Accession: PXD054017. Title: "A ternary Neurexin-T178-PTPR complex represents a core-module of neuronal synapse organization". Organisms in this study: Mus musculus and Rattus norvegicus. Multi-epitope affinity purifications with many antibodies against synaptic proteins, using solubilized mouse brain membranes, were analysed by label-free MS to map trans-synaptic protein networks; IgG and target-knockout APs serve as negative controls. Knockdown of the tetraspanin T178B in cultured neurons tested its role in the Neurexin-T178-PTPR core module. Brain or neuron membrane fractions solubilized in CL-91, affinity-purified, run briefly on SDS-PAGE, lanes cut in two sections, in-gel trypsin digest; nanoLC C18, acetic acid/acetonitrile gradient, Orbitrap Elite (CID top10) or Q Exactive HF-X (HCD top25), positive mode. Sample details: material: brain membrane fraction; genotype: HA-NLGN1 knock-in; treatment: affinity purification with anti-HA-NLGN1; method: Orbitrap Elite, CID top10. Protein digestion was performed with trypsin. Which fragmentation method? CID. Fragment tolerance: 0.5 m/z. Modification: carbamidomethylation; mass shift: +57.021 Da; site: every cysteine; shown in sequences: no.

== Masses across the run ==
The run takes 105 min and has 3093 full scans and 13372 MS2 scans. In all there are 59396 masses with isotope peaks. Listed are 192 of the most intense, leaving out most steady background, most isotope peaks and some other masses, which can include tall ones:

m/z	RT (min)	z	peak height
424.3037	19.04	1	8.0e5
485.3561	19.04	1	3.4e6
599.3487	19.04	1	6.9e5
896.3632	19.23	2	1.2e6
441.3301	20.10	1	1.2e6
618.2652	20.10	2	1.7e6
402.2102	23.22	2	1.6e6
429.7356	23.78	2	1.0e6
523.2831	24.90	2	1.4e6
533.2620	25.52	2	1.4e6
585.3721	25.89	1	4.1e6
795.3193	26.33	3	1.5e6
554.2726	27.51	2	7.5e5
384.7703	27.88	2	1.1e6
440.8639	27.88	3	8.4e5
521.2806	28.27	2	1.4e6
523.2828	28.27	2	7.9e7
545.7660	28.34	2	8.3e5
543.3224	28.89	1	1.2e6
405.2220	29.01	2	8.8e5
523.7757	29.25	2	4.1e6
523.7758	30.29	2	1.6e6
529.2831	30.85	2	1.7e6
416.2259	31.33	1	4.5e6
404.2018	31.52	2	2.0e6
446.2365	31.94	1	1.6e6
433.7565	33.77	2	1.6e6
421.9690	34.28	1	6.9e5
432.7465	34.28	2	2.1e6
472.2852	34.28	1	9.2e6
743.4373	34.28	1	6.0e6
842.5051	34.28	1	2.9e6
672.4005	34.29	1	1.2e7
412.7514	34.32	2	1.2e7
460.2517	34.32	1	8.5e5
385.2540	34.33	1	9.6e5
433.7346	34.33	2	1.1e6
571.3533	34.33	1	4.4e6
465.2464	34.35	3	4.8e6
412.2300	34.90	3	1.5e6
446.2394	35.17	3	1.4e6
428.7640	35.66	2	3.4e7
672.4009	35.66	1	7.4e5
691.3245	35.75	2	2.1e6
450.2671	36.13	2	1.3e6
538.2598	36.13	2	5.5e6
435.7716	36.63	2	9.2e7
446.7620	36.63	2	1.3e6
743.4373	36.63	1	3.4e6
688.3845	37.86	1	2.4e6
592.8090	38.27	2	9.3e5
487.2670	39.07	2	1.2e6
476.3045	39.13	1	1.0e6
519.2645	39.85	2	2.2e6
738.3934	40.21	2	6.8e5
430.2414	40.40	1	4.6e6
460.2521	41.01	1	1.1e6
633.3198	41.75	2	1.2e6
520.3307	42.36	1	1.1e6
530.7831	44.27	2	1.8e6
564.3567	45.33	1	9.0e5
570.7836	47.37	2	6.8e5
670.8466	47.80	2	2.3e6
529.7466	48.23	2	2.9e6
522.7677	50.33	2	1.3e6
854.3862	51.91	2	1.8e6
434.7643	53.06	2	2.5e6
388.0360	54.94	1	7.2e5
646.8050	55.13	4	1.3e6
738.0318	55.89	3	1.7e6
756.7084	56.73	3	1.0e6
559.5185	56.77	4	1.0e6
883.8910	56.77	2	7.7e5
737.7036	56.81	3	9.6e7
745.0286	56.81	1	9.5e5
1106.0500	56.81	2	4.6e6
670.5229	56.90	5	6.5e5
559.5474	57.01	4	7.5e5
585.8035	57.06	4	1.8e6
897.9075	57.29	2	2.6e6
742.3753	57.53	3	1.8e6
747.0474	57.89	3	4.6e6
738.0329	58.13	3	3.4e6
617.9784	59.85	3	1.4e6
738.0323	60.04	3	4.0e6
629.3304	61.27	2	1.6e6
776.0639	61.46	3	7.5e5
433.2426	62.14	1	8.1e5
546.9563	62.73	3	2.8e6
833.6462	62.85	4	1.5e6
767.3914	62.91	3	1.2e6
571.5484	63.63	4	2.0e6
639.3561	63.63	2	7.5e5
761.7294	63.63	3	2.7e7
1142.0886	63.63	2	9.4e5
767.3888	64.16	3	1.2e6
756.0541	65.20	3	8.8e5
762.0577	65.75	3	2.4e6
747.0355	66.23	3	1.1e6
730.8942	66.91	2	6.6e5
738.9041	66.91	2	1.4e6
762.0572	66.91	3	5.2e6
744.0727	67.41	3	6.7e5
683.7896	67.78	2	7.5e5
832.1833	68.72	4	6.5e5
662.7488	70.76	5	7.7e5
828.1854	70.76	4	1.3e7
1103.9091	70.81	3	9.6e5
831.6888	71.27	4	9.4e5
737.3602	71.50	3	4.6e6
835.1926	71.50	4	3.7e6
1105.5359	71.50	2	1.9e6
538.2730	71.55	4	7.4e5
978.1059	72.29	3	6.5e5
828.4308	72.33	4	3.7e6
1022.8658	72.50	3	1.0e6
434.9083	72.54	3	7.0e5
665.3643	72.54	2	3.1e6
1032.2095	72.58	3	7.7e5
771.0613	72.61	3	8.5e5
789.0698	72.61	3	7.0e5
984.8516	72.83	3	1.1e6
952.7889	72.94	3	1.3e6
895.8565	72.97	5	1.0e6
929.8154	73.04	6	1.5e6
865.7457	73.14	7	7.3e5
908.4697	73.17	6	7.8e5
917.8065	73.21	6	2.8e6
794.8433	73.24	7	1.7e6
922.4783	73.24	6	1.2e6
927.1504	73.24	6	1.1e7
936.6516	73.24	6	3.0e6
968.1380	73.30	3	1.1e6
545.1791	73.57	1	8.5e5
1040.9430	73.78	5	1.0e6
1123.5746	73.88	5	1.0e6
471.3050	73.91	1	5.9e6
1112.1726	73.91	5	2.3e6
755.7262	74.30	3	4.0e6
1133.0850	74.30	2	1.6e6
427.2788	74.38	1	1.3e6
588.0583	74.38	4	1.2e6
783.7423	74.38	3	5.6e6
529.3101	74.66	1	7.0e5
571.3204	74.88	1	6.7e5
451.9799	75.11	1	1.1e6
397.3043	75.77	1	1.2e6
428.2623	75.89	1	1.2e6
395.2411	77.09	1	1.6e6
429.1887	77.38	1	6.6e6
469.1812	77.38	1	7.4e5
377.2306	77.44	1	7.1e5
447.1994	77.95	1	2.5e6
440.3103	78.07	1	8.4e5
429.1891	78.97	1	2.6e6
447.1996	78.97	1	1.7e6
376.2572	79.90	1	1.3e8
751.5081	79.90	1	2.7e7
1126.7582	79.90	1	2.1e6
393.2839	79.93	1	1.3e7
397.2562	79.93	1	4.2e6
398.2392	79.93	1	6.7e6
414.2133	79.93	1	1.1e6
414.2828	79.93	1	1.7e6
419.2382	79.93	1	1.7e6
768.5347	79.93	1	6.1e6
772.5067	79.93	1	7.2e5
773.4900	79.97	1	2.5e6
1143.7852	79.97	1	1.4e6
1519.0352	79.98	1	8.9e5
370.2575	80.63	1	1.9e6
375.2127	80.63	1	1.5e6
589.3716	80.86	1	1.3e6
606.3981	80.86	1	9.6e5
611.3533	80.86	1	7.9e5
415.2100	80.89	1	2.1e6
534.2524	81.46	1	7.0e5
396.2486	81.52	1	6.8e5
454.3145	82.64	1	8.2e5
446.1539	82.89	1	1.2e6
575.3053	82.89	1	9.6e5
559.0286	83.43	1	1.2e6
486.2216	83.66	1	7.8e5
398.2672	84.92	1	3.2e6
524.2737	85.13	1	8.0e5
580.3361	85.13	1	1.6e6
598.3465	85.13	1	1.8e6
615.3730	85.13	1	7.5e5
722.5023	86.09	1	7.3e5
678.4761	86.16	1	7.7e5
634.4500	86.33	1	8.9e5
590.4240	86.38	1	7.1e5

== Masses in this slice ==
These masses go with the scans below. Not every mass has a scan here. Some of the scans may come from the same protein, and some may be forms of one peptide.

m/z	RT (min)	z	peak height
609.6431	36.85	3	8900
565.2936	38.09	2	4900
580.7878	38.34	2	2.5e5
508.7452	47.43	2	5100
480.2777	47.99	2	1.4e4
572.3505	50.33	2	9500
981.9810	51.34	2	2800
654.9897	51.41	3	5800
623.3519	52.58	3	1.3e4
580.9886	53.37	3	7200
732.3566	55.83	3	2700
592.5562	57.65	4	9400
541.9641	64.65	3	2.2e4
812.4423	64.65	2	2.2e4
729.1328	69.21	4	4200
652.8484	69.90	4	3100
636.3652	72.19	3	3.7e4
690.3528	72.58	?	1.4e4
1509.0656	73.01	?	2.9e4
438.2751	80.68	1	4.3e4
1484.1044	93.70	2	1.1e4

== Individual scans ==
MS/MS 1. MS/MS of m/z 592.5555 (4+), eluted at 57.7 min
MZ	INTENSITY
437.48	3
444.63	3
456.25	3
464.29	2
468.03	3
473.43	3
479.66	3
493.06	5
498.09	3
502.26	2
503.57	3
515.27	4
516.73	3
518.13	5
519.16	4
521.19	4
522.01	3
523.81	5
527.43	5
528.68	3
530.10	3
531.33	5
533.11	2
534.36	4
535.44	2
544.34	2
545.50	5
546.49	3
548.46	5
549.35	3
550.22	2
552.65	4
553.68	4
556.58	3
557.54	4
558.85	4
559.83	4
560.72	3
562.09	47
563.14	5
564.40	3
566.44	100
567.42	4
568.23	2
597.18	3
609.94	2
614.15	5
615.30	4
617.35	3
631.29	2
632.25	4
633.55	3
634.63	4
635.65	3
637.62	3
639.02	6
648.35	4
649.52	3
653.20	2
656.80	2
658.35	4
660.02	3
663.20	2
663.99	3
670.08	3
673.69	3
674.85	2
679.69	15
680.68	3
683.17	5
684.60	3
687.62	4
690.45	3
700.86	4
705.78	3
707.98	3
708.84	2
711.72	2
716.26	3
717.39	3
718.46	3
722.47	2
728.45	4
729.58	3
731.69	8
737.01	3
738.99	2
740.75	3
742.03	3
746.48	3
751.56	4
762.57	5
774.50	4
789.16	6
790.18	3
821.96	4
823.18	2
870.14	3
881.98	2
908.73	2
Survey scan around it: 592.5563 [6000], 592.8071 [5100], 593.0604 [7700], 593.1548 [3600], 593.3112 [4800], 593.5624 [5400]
Fragment ions: 566.44 b11++
Proposed peptide: LVASM[+15.9949]PLFANADPNFVTAMLTK (good)

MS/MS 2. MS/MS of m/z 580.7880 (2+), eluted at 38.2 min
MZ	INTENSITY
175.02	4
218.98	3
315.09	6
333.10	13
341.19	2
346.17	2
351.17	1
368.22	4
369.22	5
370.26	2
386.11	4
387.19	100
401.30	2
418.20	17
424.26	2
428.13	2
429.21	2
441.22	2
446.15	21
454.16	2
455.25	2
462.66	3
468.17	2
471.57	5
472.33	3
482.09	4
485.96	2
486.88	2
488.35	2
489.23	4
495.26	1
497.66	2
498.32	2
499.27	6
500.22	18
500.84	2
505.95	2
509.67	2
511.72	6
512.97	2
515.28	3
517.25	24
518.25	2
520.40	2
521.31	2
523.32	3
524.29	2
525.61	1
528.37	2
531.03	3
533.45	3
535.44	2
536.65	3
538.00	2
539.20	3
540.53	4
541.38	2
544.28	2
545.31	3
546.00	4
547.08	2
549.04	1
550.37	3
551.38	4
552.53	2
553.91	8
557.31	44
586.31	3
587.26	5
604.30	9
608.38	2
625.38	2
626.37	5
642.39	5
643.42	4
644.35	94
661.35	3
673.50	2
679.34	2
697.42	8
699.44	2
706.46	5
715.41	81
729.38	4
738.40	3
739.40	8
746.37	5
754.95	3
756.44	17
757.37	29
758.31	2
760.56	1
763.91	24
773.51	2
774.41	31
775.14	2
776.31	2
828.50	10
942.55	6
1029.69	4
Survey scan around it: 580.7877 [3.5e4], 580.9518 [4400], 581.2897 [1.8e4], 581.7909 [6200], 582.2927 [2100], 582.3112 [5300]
Fragment ions: none
Proposed peptide: no confident match

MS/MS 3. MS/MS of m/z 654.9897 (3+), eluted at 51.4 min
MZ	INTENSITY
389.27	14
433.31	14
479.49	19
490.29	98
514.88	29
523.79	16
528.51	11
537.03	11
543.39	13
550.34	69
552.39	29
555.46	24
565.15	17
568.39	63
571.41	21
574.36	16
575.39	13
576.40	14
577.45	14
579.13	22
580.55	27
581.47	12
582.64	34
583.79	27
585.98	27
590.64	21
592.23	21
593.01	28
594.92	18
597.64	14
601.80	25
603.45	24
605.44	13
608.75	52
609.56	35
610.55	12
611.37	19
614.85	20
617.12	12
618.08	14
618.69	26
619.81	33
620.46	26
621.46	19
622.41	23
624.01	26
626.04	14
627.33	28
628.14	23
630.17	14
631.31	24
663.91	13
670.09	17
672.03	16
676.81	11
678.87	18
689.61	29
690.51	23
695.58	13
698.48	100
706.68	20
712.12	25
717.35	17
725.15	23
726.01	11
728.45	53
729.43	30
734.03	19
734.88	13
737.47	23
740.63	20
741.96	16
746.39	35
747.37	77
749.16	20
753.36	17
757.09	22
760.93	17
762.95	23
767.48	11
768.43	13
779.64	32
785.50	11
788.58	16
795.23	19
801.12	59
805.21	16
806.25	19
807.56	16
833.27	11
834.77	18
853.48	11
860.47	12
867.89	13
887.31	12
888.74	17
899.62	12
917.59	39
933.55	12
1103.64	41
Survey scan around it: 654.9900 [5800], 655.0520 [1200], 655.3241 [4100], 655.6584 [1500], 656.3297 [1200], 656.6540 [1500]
Fragment ions: 433.31 y3+ +EER, 490.29 y4+ +G, 603.45 y5+ +L, 747.37 y7+ +GS, 860.47 y8+ +L, 917.59 y9+ +G, 593.01 y12++ +PGL, 698.48 y15++ +PGG, 734.03 y16++ +A, 568.39 b9+, 933.55 b14+, 1103.64 b16+ +LG, 552.39 b16++, 608.75 b17++ +L, 737.47 b20++ +GSL, 550.34 b9-H2O+, 728.45 b20-H2O++
Proposed peptide: GGGGPGGGAPGGPGLGLGSLGEER (firm)

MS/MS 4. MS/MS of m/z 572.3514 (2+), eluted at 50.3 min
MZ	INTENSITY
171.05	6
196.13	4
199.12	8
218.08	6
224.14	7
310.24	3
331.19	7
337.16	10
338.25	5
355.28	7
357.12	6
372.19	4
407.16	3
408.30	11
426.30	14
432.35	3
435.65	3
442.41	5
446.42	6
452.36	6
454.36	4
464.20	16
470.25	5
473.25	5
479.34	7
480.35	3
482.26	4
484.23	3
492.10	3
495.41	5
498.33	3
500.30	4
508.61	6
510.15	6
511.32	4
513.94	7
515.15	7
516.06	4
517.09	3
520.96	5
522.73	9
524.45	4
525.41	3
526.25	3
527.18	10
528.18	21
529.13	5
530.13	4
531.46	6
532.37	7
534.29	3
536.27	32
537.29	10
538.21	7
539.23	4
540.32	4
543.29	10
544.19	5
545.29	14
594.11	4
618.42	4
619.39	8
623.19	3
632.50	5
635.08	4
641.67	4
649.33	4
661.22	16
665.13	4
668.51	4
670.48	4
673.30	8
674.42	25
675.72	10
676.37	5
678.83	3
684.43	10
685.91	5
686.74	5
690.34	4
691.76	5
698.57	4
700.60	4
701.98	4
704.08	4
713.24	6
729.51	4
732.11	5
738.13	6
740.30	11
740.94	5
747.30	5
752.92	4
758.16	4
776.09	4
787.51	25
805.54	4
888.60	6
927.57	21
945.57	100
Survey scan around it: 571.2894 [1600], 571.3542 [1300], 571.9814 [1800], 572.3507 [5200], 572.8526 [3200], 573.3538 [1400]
Fragment ions: 545.29 y5+, 674.42 y6+ +E, 787.51 y7+ +I, 888.60 y8+ +T, 945.57 y9+ +G, 522.73 y10++ +V, 199.12 b2+ +VV, 357.12 b4+ +GT, 470.25 b5+ +I, 927.57 y9-H2O+, 452.36 b5-H2O+
Proposed peptide: VVGTIEVSLVK (firm)

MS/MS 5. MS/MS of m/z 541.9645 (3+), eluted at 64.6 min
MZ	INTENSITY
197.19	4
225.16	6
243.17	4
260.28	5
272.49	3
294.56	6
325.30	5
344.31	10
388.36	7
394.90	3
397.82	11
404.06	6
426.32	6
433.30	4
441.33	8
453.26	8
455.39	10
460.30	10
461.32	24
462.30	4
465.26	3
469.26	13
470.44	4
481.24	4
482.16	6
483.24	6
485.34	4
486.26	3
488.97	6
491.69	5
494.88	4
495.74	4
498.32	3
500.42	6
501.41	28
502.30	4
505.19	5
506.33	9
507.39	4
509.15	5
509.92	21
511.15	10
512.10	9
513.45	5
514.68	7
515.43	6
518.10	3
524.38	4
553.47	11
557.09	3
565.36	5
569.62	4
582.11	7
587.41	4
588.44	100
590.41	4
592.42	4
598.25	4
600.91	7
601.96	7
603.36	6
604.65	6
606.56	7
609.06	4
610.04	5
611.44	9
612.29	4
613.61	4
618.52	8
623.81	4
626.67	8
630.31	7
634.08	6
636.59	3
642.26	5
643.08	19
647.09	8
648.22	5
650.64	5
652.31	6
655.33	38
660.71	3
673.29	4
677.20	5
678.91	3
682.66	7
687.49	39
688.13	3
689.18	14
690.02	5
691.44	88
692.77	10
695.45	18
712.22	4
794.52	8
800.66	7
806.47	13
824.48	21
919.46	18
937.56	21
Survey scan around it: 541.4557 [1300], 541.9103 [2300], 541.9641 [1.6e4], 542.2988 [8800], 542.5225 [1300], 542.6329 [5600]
Fragment ions: 260.28 y2+ +LK, 388.36 y3+ +Q, 501.41 y4+ +L, 588.44 y5+ +S, 687.49 y6+ +V, 344.31 y6++, 800.66 y7+ +L, 643.08 y11++, 691.44 y12++ +P, 243.17 b2+ +EL, 695.45 b6+, 824.48 b7+ +E, 937.56 b8+ +L, 469.26 b8++, 225.16 b2-H2O+, 806.47 b7-H2O+, 460.30 b8-H2O++, 509.92 b9-H2O++, 553.47 b10-H2O++, 502.30 y4+ isotope
Proposed peptide: ELPPEEELVSLQLK (firm)

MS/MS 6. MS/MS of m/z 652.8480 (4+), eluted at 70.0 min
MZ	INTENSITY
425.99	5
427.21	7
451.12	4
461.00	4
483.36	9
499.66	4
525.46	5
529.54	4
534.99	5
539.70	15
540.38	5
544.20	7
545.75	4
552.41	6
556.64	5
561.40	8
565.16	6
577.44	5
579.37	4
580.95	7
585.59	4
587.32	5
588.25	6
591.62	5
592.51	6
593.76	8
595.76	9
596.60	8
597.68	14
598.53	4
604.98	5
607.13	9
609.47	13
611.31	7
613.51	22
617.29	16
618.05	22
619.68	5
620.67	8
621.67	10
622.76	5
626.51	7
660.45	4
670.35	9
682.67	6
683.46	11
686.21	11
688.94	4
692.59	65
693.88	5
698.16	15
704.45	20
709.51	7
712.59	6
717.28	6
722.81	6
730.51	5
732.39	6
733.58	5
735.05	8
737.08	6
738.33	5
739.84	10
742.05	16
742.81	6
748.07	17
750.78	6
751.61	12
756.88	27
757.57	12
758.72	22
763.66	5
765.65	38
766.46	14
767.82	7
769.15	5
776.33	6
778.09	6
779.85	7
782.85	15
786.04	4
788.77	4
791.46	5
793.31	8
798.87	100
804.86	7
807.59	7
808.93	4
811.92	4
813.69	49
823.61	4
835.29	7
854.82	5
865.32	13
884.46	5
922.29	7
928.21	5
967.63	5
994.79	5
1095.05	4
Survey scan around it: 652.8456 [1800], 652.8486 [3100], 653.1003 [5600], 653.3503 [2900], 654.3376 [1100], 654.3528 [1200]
Fragment ions: 813.69 y14++, 427.21 b5+, 884.46 b10+, 748.07 y13-H2O++, 483.36 y8++ or b11-H2O++, 539.70 y9++ or b12-H2O++, 613.51 b13++ or y10++, 683.46 b15-H2O++ or y12-H2O++, 692.59 y12++ or b15++, 756.88 y13++ or b16-H2O++, 765.65 b16++ or y21+++
Proposed peptide: AGKGLTIVGSVLEGTFLDNHPQAQR (good)

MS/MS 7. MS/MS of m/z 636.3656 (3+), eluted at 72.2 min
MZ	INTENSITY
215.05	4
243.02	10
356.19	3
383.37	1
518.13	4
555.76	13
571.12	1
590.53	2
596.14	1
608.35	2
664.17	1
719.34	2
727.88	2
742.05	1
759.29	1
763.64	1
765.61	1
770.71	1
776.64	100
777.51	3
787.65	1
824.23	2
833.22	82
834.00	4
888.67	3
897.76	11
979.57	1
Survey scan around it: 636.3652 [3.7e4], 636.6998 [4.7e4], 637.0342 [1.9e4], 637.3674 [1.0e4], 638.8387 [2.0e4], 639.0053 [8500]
Fragment ions: 979.57 y8+, 727.88 y12++, 776.64 y13++ +P, 518.13 y13+++, 833.22 y14++ +L, 555.76 y14+++, 897.76 y15++ +E, 243.02 b2+ +IE, 356.19 b3+ +L, 888.67 y15-H2O++, 215.05 a2+
Proposed peptide: IELPQFSIVDYKLITK (firm)

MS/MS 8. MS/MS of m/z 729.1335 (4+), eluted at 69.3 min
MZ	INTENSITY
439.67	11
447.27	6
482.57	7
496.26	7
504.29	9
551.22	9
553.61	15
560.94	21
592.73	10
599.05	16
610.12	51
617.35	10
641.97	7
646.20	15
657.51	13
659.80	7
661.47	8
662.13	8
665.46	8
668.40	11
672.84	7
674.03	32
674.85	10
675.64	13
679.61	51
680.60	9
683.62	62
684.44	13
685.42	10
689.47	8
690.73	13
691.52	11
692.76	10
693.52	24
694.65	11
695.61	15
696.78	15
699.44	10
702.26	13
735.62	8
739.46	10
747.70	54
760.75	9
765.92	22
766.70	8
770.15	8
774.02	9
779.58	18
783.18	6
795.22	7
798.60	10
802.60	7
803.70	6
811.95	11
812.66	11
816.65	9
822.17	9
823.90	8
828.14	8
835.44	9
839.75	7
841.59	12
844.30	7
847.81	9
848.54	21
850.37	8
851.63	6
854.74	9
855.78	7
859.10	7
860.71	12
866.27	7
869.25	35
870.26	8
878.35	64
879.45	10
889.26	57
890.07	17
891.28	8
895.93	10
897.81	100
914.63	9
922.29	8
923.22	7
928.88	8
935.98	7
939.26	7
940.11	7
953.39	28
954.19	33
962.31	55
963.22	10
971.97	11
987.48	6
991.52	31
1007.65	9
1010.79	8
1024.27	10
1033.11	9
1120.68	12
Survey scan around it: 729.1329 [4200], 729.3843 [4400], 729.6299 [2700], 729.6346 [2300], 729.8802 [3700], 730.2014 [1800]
Fragment ions: 735.62 y6+, 991.52 y9+ +AAN, 747.70 y13++, 812.66 y14++ +E, 869.25 y15++ +N, 897.81 y16++ +G, 551.22 b5+, 1033.11 b19++, 962.31 b17++ or y17++
Proposed peptide: LGEHNINVLEGNEQFIDAANIIKHPK (firm)

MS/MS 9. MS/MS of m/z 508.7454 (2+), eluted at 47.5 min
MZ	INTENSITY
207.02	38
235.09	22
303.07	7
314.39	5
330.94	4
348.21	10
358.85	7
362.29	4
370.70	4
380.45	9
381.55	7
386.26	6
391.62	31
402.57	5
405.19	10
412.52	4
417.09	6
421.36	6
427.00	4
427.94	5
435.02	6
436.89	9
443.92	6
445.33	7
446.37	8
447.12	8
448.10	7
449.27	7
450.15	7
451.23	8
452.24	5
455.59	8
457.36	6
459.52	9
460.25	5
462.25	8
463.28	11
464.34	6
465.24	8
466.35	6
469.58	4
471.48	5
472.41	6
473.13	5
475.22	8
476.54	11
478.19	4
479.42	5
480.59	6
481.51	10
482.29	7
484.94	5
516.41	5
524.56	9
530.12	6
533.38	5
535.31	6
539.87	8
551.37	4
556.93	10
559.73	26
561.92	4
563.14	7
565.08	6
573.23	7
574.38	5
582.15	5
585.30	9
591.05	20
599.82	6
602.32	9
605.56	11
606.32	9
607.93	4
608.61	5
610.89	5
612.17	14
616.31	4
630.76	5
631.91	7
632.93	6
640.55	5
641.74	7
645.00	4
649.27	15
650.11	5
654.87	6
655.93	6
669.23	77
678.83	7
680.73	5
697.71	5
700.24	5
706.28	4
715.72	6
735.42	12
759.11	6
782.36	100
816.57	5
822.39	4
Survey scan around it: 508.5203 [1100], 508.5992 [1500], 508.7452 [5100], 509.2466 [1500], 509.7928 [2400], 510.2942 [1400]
Fragment ions: 612.17 y5+, 669.23 y6+ +G, 782.36 y7+ +L, 391.62 y7++, 465.24 y8++ +F, 235.09 b2+ +SF, 348.21 b3+ +L, 405.19 b4+ +G, 207.02 a2+
Proposed peptide: SFLGCASFK (firm)

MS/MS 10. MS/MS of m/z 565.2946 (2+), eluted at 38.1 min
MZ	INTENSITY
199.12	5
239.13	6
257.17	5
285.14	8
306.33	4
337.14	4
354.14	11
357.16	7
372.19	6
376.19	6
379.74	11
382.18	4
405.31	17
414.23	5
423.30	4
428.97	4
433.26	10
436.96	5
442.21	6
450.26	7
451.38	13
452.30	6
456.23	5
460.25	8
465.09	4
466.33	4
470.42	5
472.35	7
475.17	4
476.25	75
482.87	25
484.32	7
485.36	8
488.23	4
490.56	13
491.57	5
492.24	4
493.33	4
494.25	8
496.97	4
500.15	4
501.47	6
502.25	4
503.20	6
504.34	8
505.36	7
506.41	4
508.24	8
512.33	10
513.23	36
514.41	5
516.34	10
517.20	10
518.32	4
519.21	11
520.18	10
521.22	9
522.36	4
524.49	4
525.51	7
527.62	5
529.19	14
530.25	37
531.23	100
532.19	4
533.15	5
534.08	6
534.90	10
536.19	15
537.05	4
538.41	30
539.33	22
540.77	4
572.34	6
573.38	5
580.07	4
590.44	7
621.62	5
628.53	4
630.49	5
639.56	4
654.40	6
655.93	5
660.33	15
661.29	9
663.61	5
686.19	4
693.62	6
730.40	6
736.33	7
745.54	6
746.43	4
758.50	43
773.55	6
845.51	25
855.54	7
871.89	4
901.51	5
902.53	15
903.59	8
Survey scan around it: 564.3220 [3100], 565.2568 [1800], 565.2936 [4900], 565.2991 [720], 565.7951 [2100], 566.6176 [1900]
Fragment ions: none
Proposed peptide: no reliable match

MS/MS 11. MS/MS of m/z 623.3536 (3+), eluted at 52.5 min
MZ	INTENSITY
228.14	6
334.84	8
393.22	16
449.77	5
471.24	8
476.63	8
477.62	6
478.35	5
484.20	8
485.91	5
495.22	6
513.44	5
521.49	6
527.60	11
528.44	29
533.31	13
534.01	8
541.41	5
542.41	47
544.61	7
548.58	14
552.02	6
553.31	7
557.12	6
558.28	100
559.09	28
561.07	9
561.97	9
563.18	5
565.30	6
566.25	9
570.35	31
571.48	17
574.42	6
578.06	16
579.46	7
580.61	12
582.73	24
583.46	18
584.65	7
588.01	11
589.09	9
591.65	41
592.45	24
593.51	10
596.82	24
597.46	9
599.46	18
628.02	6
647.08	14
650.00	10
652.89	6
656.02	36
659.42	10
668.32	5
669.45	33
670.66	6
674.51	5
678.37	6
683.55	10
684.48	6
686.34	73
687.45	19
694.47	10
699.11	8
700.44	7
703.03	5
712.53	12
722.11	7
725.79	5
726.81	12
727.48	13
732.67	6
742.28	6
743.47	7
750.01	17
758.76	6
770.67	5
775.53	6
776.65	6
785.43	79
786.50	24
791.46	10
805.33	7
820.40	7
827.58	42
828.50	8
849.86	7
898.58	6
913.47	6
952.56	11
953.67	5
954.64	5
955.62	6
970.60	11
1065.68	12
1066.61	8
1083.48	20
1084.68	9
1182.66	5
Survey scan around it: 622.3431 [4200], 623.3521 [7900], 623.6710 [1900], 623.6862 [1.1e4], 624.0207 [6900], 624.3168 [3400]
Fragment ions: 558.28 y6+, 686.34 y7+ +Q, 785.43 y8+ +V, 393.22 y8++, 898.58 y9+ +L, 449.77 y9++, 955.62 y10+ +G, 478.35 y10++, 820.40 y17++, 580.61 y18+++ +V, 712.53 b6+, 913.47 b9+ +SGG, 970.60 b10+ +G, 485.91 b10++, 1083.48 b11+ +L, 542.41 b11++, 1182.66 b12+ +V, 591.65 b12++, 656.02 b13++ +Q, 668.32 y7-H2O+, 565.30 b5-H2O+, 694.47 b6-H2O+, 533.31 b11-H2O++, 647.08 b13-H2O++, 559.09 y6+ isotope, 687.45 y7+ isotope, 786.50 y8+ isotope, 1084.68 b11+ isotope
Proposed peptide: EVKLLESGGGLVQPGGSLK (firm)

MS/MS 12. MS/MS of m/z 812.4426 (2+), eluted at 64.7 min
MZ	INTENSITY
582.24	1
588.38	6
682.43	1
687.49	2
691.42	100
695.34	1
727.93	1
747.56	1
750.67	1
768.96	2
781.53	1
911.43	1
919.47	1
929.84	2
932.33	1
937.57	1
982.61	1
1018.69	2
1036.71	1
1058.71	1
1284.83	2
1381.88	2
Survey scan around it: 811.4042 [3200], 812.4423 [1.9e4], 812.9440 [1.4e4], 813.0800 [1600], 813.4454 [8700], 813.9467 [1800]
Same neutral mass as scan 5, in a different charge state and at about the same time. The peaks in common include scan 5's b8+, y5+, y6+ and y12++.
Fragment ions: 588.38 y5+, 687.49 y6+ +V, 1284.83 y11+, 1381.88 y12+ +P, 691.42 y12++, 937.57 b8+, 1018.69 b9-H2O+
Proposed peptide: ELPPEEELVSLQLK (firm)

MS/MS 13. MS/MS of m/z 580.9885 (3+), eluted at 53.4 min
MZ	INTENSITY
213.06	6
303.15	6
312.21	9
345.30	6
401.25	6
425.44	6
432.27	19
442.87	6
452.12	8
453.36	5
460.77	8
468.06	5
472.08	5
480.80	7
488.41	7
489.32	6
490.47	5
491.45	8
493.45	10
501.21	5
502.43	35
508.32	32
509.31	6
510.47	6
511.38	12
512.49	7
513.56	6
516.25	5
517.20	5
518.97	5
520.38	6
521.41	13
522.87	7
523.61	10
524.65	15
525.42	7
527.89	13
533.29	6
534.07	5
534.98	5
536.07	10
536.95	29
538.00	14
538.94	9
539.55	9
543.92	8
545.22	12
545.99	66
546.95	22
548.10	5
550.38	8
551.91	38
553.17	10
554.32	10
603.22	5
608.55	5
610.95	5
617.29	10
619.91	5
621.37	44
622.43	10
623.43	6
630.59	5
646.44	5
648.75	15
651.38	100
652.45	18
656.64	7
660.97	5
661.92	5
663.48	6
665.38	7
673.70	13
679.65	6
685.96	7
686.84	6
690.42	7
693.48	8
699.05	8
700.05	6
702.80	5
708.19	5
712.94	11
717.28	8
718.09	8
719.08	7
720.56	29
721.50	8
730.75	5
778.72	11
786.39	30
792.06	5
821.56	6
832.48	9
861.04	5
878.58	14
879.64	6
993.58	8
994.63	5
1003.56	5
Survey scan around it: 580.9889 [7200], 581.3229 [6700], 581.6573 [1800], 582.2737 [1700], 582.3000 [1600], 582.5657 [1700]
Fragment ions: 345.30 y3+ +GLR, 508.32 y4+ +Y, 621.37 y5+ +L, 720.56 y6+ +V, 821.56 y7+ +T, 878.58 y8+ +G, 993.58 y9+ +D, 545.99 y10++ +P, 401.25 b3+ +MIR, 651.38 b5+ +LH, 432.27 b7++ +PD, 511.38 b9++ +GT, 617.29 b11++ +VL, 1003.56 b9-H2O+, 502.43 b9-H2O++, 551.91 b10-H2O++, 509.31 y4+ isotope, 622.43 y5+ isotope, 652.45 b5+ isotope, 721.50 y6+ isotope, 879.64 y8+ isotope, 994.63 y9+ isotope
Proposed peptide: MIRLHPDGTVLYGLR (firm)

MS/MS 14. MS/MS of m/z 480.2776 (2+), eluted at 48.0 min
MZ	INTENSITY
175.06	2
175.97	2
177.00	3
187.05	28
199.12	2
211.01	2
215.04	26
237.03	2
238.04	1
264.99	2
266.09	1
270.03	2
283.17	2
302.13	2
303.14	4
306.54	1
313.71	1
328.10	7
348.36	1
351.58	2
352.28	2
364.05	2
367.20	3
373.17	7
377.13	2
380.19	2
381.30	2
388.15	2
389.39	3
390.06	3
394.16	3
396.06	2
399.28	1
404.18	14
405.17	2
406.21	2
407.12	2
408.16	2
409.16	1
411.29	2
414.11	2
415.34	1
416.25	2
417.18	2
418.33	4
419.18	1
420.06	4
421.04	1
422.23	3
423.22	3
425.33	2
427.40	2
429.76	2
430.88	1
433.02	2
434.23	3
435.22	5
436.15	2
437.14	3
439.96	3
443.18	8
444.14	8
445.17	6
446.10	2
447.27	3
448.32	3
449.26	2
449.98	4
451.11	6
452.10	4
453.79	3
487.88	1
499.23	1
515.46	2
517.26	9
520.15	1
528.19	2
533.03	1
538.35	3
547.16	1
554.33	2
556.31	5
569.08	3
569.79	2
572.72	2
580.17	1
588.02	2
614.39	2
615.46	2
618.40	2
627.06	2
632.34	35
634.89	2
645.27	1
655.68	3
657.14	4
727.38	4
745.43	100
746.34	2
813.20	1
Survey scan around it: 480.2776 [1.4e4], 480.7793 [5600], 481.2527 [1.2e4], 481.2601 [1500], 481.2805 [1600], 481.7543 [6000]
Fragment ions: 303.14 y2+ +QR, 404.18 y3+ +T, 517.26 y4+ +L, 632.34 y5+ +D, 745.43 y6+ +L, 215.04 b2+ +TL, 328.10 b3+ +L, 443.18 b4+ +D, 556.31 b5+ +L, 727.38 y6-H2O+, 538.35 b5-H2O+, 187.05 a2+, 405.17 y3+ isotope, 746.34 y6+ isotope
Proposed peptide: TLLDLTQR (firm)

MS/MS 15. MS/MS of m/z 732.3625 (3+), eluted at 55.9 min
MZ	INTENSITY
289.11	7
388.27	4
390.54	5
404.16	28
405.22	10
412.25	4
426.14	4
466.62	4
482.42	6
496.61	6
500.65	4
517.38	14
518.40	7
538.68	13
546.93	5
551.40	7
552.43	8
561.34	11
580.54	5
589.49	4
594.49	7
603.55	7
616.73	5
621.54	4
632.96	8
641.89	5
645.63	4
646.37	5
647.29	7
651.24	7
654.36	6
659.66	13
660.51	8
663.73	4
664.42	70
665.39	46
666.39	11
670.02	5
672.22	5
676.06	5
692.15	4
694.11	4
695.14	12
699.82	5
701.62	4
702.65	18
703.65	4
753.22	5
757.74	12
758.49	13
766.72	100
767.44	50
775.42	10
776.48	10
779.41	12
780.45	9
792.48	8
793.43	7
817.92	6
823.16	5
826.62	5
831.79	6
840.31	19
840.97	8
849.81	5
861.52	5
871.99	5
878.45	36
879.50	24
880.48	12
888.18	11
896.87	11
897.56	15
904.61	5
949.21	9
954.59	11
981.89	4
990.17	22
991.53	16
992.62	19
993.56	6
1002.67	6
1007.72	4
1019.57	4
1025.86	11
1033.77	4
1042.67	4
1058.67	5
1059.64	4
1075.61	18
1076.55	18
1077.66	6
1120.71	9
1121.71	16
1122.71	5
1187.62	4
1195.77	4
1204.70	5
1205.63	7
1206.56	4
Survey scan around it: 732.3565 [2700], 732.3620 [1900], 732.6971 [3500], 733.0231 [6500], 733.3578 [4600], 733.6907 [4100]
Fragment ions: 1019.57 y9+, 538.68 y10++ +G, 1205.63 y11+ +E, 659.66 y12++ +L, 766.72 y14++ +NV, 632.96 y17+++ +HNI, 664.42 b6+, 775.42 y7-H2O+, 646.37 b6-H2O+, 1206.56 y11+ isotope
Proposed peptide: LGEHNINVLEGN[-17.0265]EQFVNSAK (tentative); else LGEHNINVLEGNEQ[-17.0265]FVNSAK (speculative)
The peaks do not settle the modification site.

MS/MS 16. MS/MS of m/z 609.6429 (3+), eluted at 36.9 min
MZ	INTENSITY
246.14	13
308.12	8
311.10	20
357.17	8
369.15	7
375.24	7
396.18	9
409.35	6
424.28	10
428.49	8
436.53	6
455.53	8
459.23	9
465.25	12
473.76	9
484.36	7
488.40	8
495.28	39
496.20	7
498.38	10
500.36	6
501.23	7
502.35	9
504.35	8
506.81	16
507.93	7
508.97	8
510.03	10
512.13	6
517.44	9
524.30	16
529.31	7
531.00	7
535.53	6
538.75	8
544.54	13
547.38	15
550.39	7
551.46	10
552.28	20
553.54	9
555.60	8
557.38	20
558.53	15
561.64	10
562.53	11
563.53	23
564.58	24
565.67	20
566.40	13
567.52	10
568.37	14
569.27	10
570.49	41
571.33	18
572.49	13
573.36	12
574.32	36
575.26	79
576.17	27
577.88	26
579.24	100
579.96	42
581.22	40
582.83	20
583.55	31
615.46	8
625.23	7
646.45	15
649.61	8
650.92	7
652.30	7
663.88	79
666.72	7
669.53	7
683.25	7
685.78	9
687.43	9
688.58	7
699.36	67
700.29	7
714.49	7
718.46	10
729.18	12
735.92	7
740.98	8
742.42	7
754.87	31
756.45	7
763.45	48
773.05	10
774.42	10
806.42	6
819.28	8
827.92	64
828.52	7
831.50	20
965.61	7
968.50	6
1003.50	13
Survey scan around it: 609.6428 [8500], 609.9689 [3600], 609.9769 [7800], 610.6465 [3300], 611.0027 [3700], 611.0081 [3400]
Fragment ions: 246.14 y2+ +AR, 375.24 y3+ +E, 504.35 y4+ +E, 575.26 y5+ +A, 646.45 y6+ +A, 774.42 y7+ +K, 831.50 y8+ +G, 473.76 y9++ +N[+0.9840], 1003.50 y10+ +G, 502.35 y10++, 663.88 y13++ +LPL, 699.36 y14++ +A, 763.45 y15++ +Q, 827.92 y16++ +E, 501.23 b5+, 357.17 y3-H2O+, 756.45 y7-H2O+, 806.42 b8-H2O+, 576.17 y5+ isotope
Proposed peptide: TAEQALPLGN[+0.9840]GKAAEEAR (good)

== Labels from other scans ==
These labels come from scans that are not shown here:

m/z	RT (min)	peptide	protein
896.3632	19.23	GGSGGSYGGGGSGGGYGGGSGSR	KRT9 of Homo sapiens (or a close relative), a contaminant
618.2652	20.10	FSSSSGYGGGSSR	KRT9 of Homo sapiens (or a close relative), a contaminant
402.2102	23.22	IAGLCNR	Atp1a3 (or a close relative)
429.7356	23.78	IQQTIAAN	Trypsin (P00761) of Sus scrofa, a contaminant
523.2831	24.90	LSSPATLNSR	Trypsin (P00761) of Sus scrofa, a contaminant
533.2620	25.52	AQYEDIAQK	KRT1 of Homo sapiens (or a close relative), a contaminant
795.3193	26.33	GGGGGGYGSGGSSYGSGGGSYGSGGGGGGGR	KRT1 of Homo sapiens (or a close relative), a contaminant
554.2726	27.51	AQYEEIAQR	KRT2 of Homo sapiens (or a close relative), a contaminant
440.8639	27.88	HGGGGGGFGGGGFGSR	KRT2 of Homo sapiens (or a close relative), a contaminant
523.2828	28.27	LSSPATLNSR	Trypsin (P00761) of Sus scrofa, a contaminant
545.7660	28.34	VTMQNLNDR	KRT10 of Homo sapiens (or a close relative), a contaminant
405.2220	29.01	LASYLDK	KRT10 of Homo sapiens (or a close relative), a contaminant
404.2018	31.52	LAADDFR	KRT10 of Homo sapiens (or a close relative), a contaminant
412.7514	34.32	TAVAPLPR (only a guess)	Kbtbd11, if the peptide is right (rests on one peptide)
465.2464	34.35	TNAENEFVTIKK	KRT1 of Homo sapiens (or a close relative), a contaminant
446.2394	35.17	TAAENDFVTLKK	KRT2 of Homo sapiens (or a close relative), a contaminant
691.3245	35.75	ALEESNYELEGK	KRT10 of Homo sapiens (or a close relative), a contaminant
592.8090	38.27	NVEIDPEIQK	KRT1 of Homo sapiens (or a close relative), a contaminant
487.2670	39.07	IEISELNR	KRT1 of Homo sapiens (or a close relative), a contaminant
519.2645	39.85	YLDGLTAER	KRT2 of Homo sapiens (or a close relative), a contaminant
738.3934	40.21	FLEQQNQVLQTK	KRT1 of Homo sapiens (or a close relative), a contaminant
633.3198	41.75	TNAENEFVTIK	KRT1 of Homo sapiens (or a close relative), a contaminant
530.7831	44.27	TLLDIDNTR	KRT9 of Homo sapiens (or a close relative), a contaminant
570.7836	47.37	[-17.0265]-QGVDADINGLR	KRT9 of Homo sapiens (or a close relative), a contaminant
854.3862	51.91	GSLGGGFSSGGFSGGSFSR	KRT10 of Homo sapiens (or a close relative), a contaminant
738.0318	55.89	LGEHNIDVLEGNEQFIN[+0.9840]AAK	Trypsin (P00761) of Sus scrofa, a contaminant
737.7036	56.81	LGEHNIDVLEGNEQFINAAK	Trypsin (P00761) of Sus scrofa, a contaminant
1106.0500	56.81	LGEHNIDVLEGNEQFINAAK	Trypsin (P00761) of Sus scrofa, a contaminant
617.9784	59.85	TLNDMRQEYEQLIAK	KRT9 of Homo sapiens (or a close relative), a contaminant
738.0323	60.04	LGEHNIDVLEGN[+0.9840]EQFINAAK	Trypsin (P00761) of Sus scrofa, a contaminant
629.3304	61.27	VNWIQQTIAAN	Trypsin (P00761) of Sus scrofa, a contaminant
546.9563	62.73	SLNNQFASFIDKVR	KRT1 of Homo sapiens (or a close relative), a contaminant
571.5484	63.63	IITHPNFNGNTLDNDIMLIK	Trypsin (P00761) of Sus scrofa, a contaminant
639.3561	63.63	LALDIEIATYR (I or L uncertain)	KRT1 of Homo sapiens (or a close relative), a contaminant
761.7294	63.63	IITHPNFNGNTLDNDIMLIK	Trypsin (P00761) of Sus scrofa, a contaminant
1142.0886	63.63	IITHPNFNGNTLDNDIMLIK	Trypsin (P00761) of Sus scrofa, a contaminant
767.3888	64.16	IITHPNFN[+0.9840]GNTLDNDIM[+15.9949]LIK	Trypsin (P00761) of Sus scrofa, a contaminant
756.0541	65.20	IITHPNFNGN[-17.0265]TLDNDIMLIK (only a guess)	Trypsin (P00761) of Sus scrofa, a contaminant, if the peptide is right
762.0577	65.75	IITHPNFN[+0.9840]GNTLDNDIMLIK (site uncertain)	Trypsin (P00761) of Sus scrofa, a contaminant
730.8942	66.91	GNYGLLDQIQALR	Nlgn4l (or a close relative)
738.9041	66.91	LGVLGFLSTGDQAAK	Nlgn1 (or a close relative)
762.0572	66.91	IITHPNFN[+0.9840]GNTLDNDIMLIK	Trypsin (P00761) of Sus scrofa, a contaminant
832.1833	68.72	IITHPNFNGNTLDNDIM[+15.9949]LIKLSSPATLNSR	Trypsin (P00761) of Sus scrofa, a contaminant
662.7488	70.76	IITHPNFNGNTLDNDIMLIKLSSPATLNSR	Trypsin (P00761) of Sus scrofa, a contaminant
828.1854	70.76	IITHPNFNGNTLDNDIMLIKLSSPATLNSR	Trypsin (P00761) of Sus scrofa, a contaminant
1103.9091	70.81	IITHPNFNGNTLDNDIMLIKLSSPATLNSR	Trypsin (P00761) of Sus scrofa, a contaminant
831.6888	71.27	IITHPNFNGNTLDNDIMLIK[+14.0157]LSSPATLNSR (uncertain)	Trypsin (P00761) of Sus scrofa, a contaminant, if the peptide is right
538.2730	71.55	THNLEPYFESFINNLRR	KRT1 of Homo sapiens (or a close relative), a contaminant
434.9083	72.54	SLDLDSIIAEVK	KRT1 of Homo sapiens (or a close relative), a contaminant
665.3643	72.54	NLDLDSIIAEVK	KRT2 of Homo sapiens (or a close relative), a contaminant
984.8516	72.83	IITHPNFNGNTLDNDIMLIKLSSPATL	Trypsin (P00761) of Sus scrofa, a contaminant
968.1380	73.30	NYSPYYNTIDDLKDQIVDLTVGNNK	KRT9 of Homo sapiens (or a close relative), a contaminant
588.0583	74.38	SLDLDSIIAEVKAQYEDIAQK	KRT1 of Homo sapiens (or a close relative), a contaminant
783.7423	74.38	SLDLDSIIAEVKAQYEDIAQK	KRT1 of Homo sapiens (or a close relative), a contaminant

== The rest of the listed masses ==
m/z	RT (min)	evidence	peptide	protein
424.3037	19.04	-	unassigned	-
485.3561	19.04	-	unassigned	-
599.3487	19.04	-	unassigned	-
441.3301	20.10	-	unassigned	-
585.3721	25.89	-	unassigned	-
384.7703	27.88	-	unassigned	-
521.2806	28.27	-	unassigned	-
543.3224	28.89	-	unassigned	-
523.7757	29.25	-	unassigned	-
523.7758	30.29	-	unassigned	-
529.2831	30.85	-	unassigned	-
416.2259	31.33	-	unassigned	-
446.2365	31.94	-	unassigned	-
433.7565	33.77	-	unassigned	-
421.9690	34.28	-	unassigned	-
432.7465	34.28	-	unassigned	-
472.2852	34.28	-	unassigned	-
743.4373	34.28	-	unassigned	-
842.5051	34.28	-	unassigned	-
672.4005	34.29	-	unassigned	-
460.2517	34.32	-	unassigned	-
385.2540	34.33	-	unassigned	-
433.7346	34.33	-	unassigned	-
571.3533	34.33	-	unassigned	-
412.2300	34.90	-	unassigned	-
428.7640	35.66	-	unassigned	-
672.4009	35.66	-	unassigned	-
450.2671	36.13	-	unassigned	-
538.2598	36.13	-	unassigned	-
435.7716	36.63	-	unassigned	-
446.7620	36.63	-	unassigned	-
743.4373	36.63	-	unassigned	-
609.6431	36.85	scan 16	TAEQALPLGN[+0.9840]GKAAEEAR	Slc6a11
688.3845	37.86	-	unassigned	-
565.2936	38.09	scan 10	unassigned	-
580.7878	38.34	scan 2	unassigned	-
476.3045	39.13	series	likely an ethoxylated polymer, in a series 44.026 Da apart in neutral mass	-
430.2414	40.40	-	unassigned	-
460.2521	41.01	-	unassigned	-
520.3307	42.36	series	likely an ethoxylated polymer, in a series 44.026 Da apart in neutral mass	-
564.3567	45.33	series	likely an ethoxylated polymer, in a series 44.026 Da apart in neutral mass	-
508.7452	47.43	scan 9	SFLGCASFK	Inpp4b
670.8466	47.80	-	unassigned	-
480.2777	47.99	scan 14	TLLDLTQR	Adgrb3
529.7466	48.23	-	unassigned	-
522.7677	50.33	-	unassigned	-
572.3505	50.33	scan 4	VVGTIEVSLVK	Inpp4b
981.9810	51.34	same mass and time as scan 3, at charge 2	GGGGPGGGAPGGPGLGLGSLGEER	Nlgn2
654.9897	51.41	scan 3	GGGGPGGGAPGGPGLGLGSLGEER	Nlgn2
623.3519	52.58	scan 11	EVKLLESGGGLVQPGGSLK	Ig heavy chain V region 441 (P01806)
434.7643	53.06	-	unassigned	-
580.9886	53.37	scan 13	MIRLHPDGTVLYGLR	Gabrb2 (or a close relative)
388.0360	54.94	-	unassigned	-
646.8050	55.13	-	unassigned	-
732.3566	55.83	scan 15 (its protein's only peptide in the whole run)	LGEHNINVLEGN[-17.0265]EQFVNSAK (uncertain)	Try4 (or a close relative), if the peptide is right (rests on one peptide)
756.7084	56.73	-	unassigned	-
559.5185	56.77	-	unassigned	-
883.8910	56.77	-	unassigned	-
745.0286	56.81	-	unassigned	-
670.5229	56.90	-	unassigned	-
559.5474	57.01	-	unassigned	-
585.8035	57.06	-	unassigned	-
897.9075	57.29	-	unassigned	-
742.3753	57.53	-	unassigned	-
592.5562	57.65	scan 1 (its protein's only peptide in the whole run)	LVASM[+15.9949]PLFANADPNFVTAMLTK	Hcn2 (rests on one peptide)
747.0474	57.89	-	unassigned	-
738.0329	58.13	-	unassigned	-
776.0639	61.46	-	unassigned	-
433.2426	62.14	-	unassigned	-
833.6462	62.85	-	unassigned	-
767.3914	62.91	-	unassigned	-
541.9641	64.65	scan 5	ELPPEEELVSLQLK	Nlgn2
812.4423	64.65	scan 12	ELPPEEELVSLQLK	Nlgn2
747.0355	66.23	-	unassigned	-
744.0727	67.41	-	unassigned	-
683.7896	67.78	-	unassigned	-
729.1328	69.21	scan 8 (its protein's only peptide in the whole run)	LGEHNINVLEGNEQFIDAANIIKHPK	Try10 (rests on one peptide)
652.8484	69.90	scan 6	AGKGLTIVGSVLEGTFLDNHPQAQR	Slc12a5
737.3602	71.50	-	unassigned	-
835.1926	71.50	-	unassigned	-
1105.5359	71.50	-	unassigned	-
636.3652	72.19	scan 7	IELPQFSIVDYKLITK	Gabrb2
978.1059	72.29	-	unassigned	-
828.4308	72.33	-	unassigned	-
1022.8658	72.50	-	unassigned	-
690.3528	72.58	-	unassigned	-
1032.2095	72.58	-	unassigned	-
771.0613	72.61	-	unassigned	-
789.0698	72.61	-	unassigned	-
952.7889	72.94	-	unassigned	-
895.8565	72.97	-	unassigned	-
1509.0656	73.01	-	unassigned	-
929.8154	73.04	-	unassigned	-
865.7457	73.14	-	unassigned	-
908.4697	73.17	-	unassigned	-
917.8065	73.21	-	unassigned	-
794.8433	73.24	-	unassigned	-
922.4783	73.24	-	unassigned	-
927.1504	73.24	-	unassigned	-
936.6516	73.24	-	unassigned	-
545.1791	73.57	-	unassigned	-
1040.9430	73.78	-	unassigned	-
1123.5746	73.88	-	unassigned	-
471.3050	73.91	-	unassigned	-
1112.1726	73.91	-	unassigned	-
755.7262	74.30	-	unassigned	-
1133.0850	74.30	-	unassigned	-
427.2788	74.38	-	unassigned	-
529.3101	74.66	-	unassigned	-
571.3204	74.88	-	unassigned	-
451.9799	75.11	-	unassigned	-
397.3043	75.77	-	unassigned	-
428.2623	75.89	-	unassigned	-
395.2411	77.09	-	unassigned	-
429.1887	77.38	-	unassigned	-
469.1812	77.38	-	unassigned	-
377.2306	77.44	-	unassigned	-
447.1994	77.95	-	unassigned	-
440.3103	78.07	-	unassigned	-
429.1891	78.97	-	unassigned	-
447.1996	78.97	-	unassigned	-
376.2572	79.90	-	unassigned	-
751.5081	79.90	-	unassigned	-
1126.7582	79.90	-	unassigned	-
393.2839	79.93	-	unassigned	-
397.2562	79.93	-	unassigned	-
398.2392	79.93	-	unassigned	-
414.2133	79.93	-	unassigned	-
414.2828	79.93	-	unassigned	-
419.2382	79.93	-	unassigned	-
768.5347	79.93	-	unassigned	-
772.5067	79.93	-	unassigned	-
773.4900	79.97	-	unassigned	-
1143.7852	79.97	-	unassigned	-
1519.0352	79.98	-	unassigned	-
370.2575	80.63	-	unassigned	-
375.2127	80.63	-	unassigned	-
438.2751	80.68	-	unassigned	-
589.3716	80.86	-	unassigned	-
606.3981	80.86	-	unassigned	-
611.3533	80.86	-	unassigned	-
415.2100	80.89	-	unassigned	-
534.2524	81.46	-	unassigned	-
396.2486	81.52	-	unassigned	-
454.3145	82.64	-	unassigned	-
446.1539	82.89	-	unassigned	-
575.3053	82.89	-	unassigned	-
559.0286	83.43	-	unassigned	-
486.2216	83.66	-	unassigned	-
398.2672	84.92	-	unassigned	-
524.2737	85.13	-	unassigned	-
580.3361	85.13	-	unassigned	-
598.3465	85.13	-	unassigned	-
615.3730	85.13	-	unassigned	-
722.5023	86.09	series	likely an ethoxylated polymer, in a series 44.026 Da apart in neutral mass	-
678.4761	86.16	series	likely an ethoxylated polymer, in a series 44.026 Da apart in neutral mass	-
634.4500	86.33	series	likely an ethoxylated polymer, in a series 44.026 Da apart in neutral mass	-
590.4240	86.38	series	likely an ethoxylated polymer, in a series 44.026 Da apart in neutral mass	-
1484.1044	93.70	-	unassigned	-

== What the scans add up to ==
- Scans 3, 5 and 12: 2 peptides of Neuroligin-2 (Nlgn2, Q69ZK9, Mus musculus). These scans cover residues 17-40 and 736-749 of its 836 residues.
- Scans 4 and 9: 2 peptides of Type II inositol 3,4-bisphosphate 4-phosphatase (Inpp4b, Q6P1Y8, Mus musculus). These scans cover residues 126-134 and 158-168 of its 924 residues.
- Scans 7 and 13: 2 peptides of Gamma-aminobutyric acid receptor subunit beta-2 (Gabrb2, P63137, Mus musculus). These scans cover residues 139-153 and 205-220 of its 512 residues. 1 of the peptides could also come from a close relative.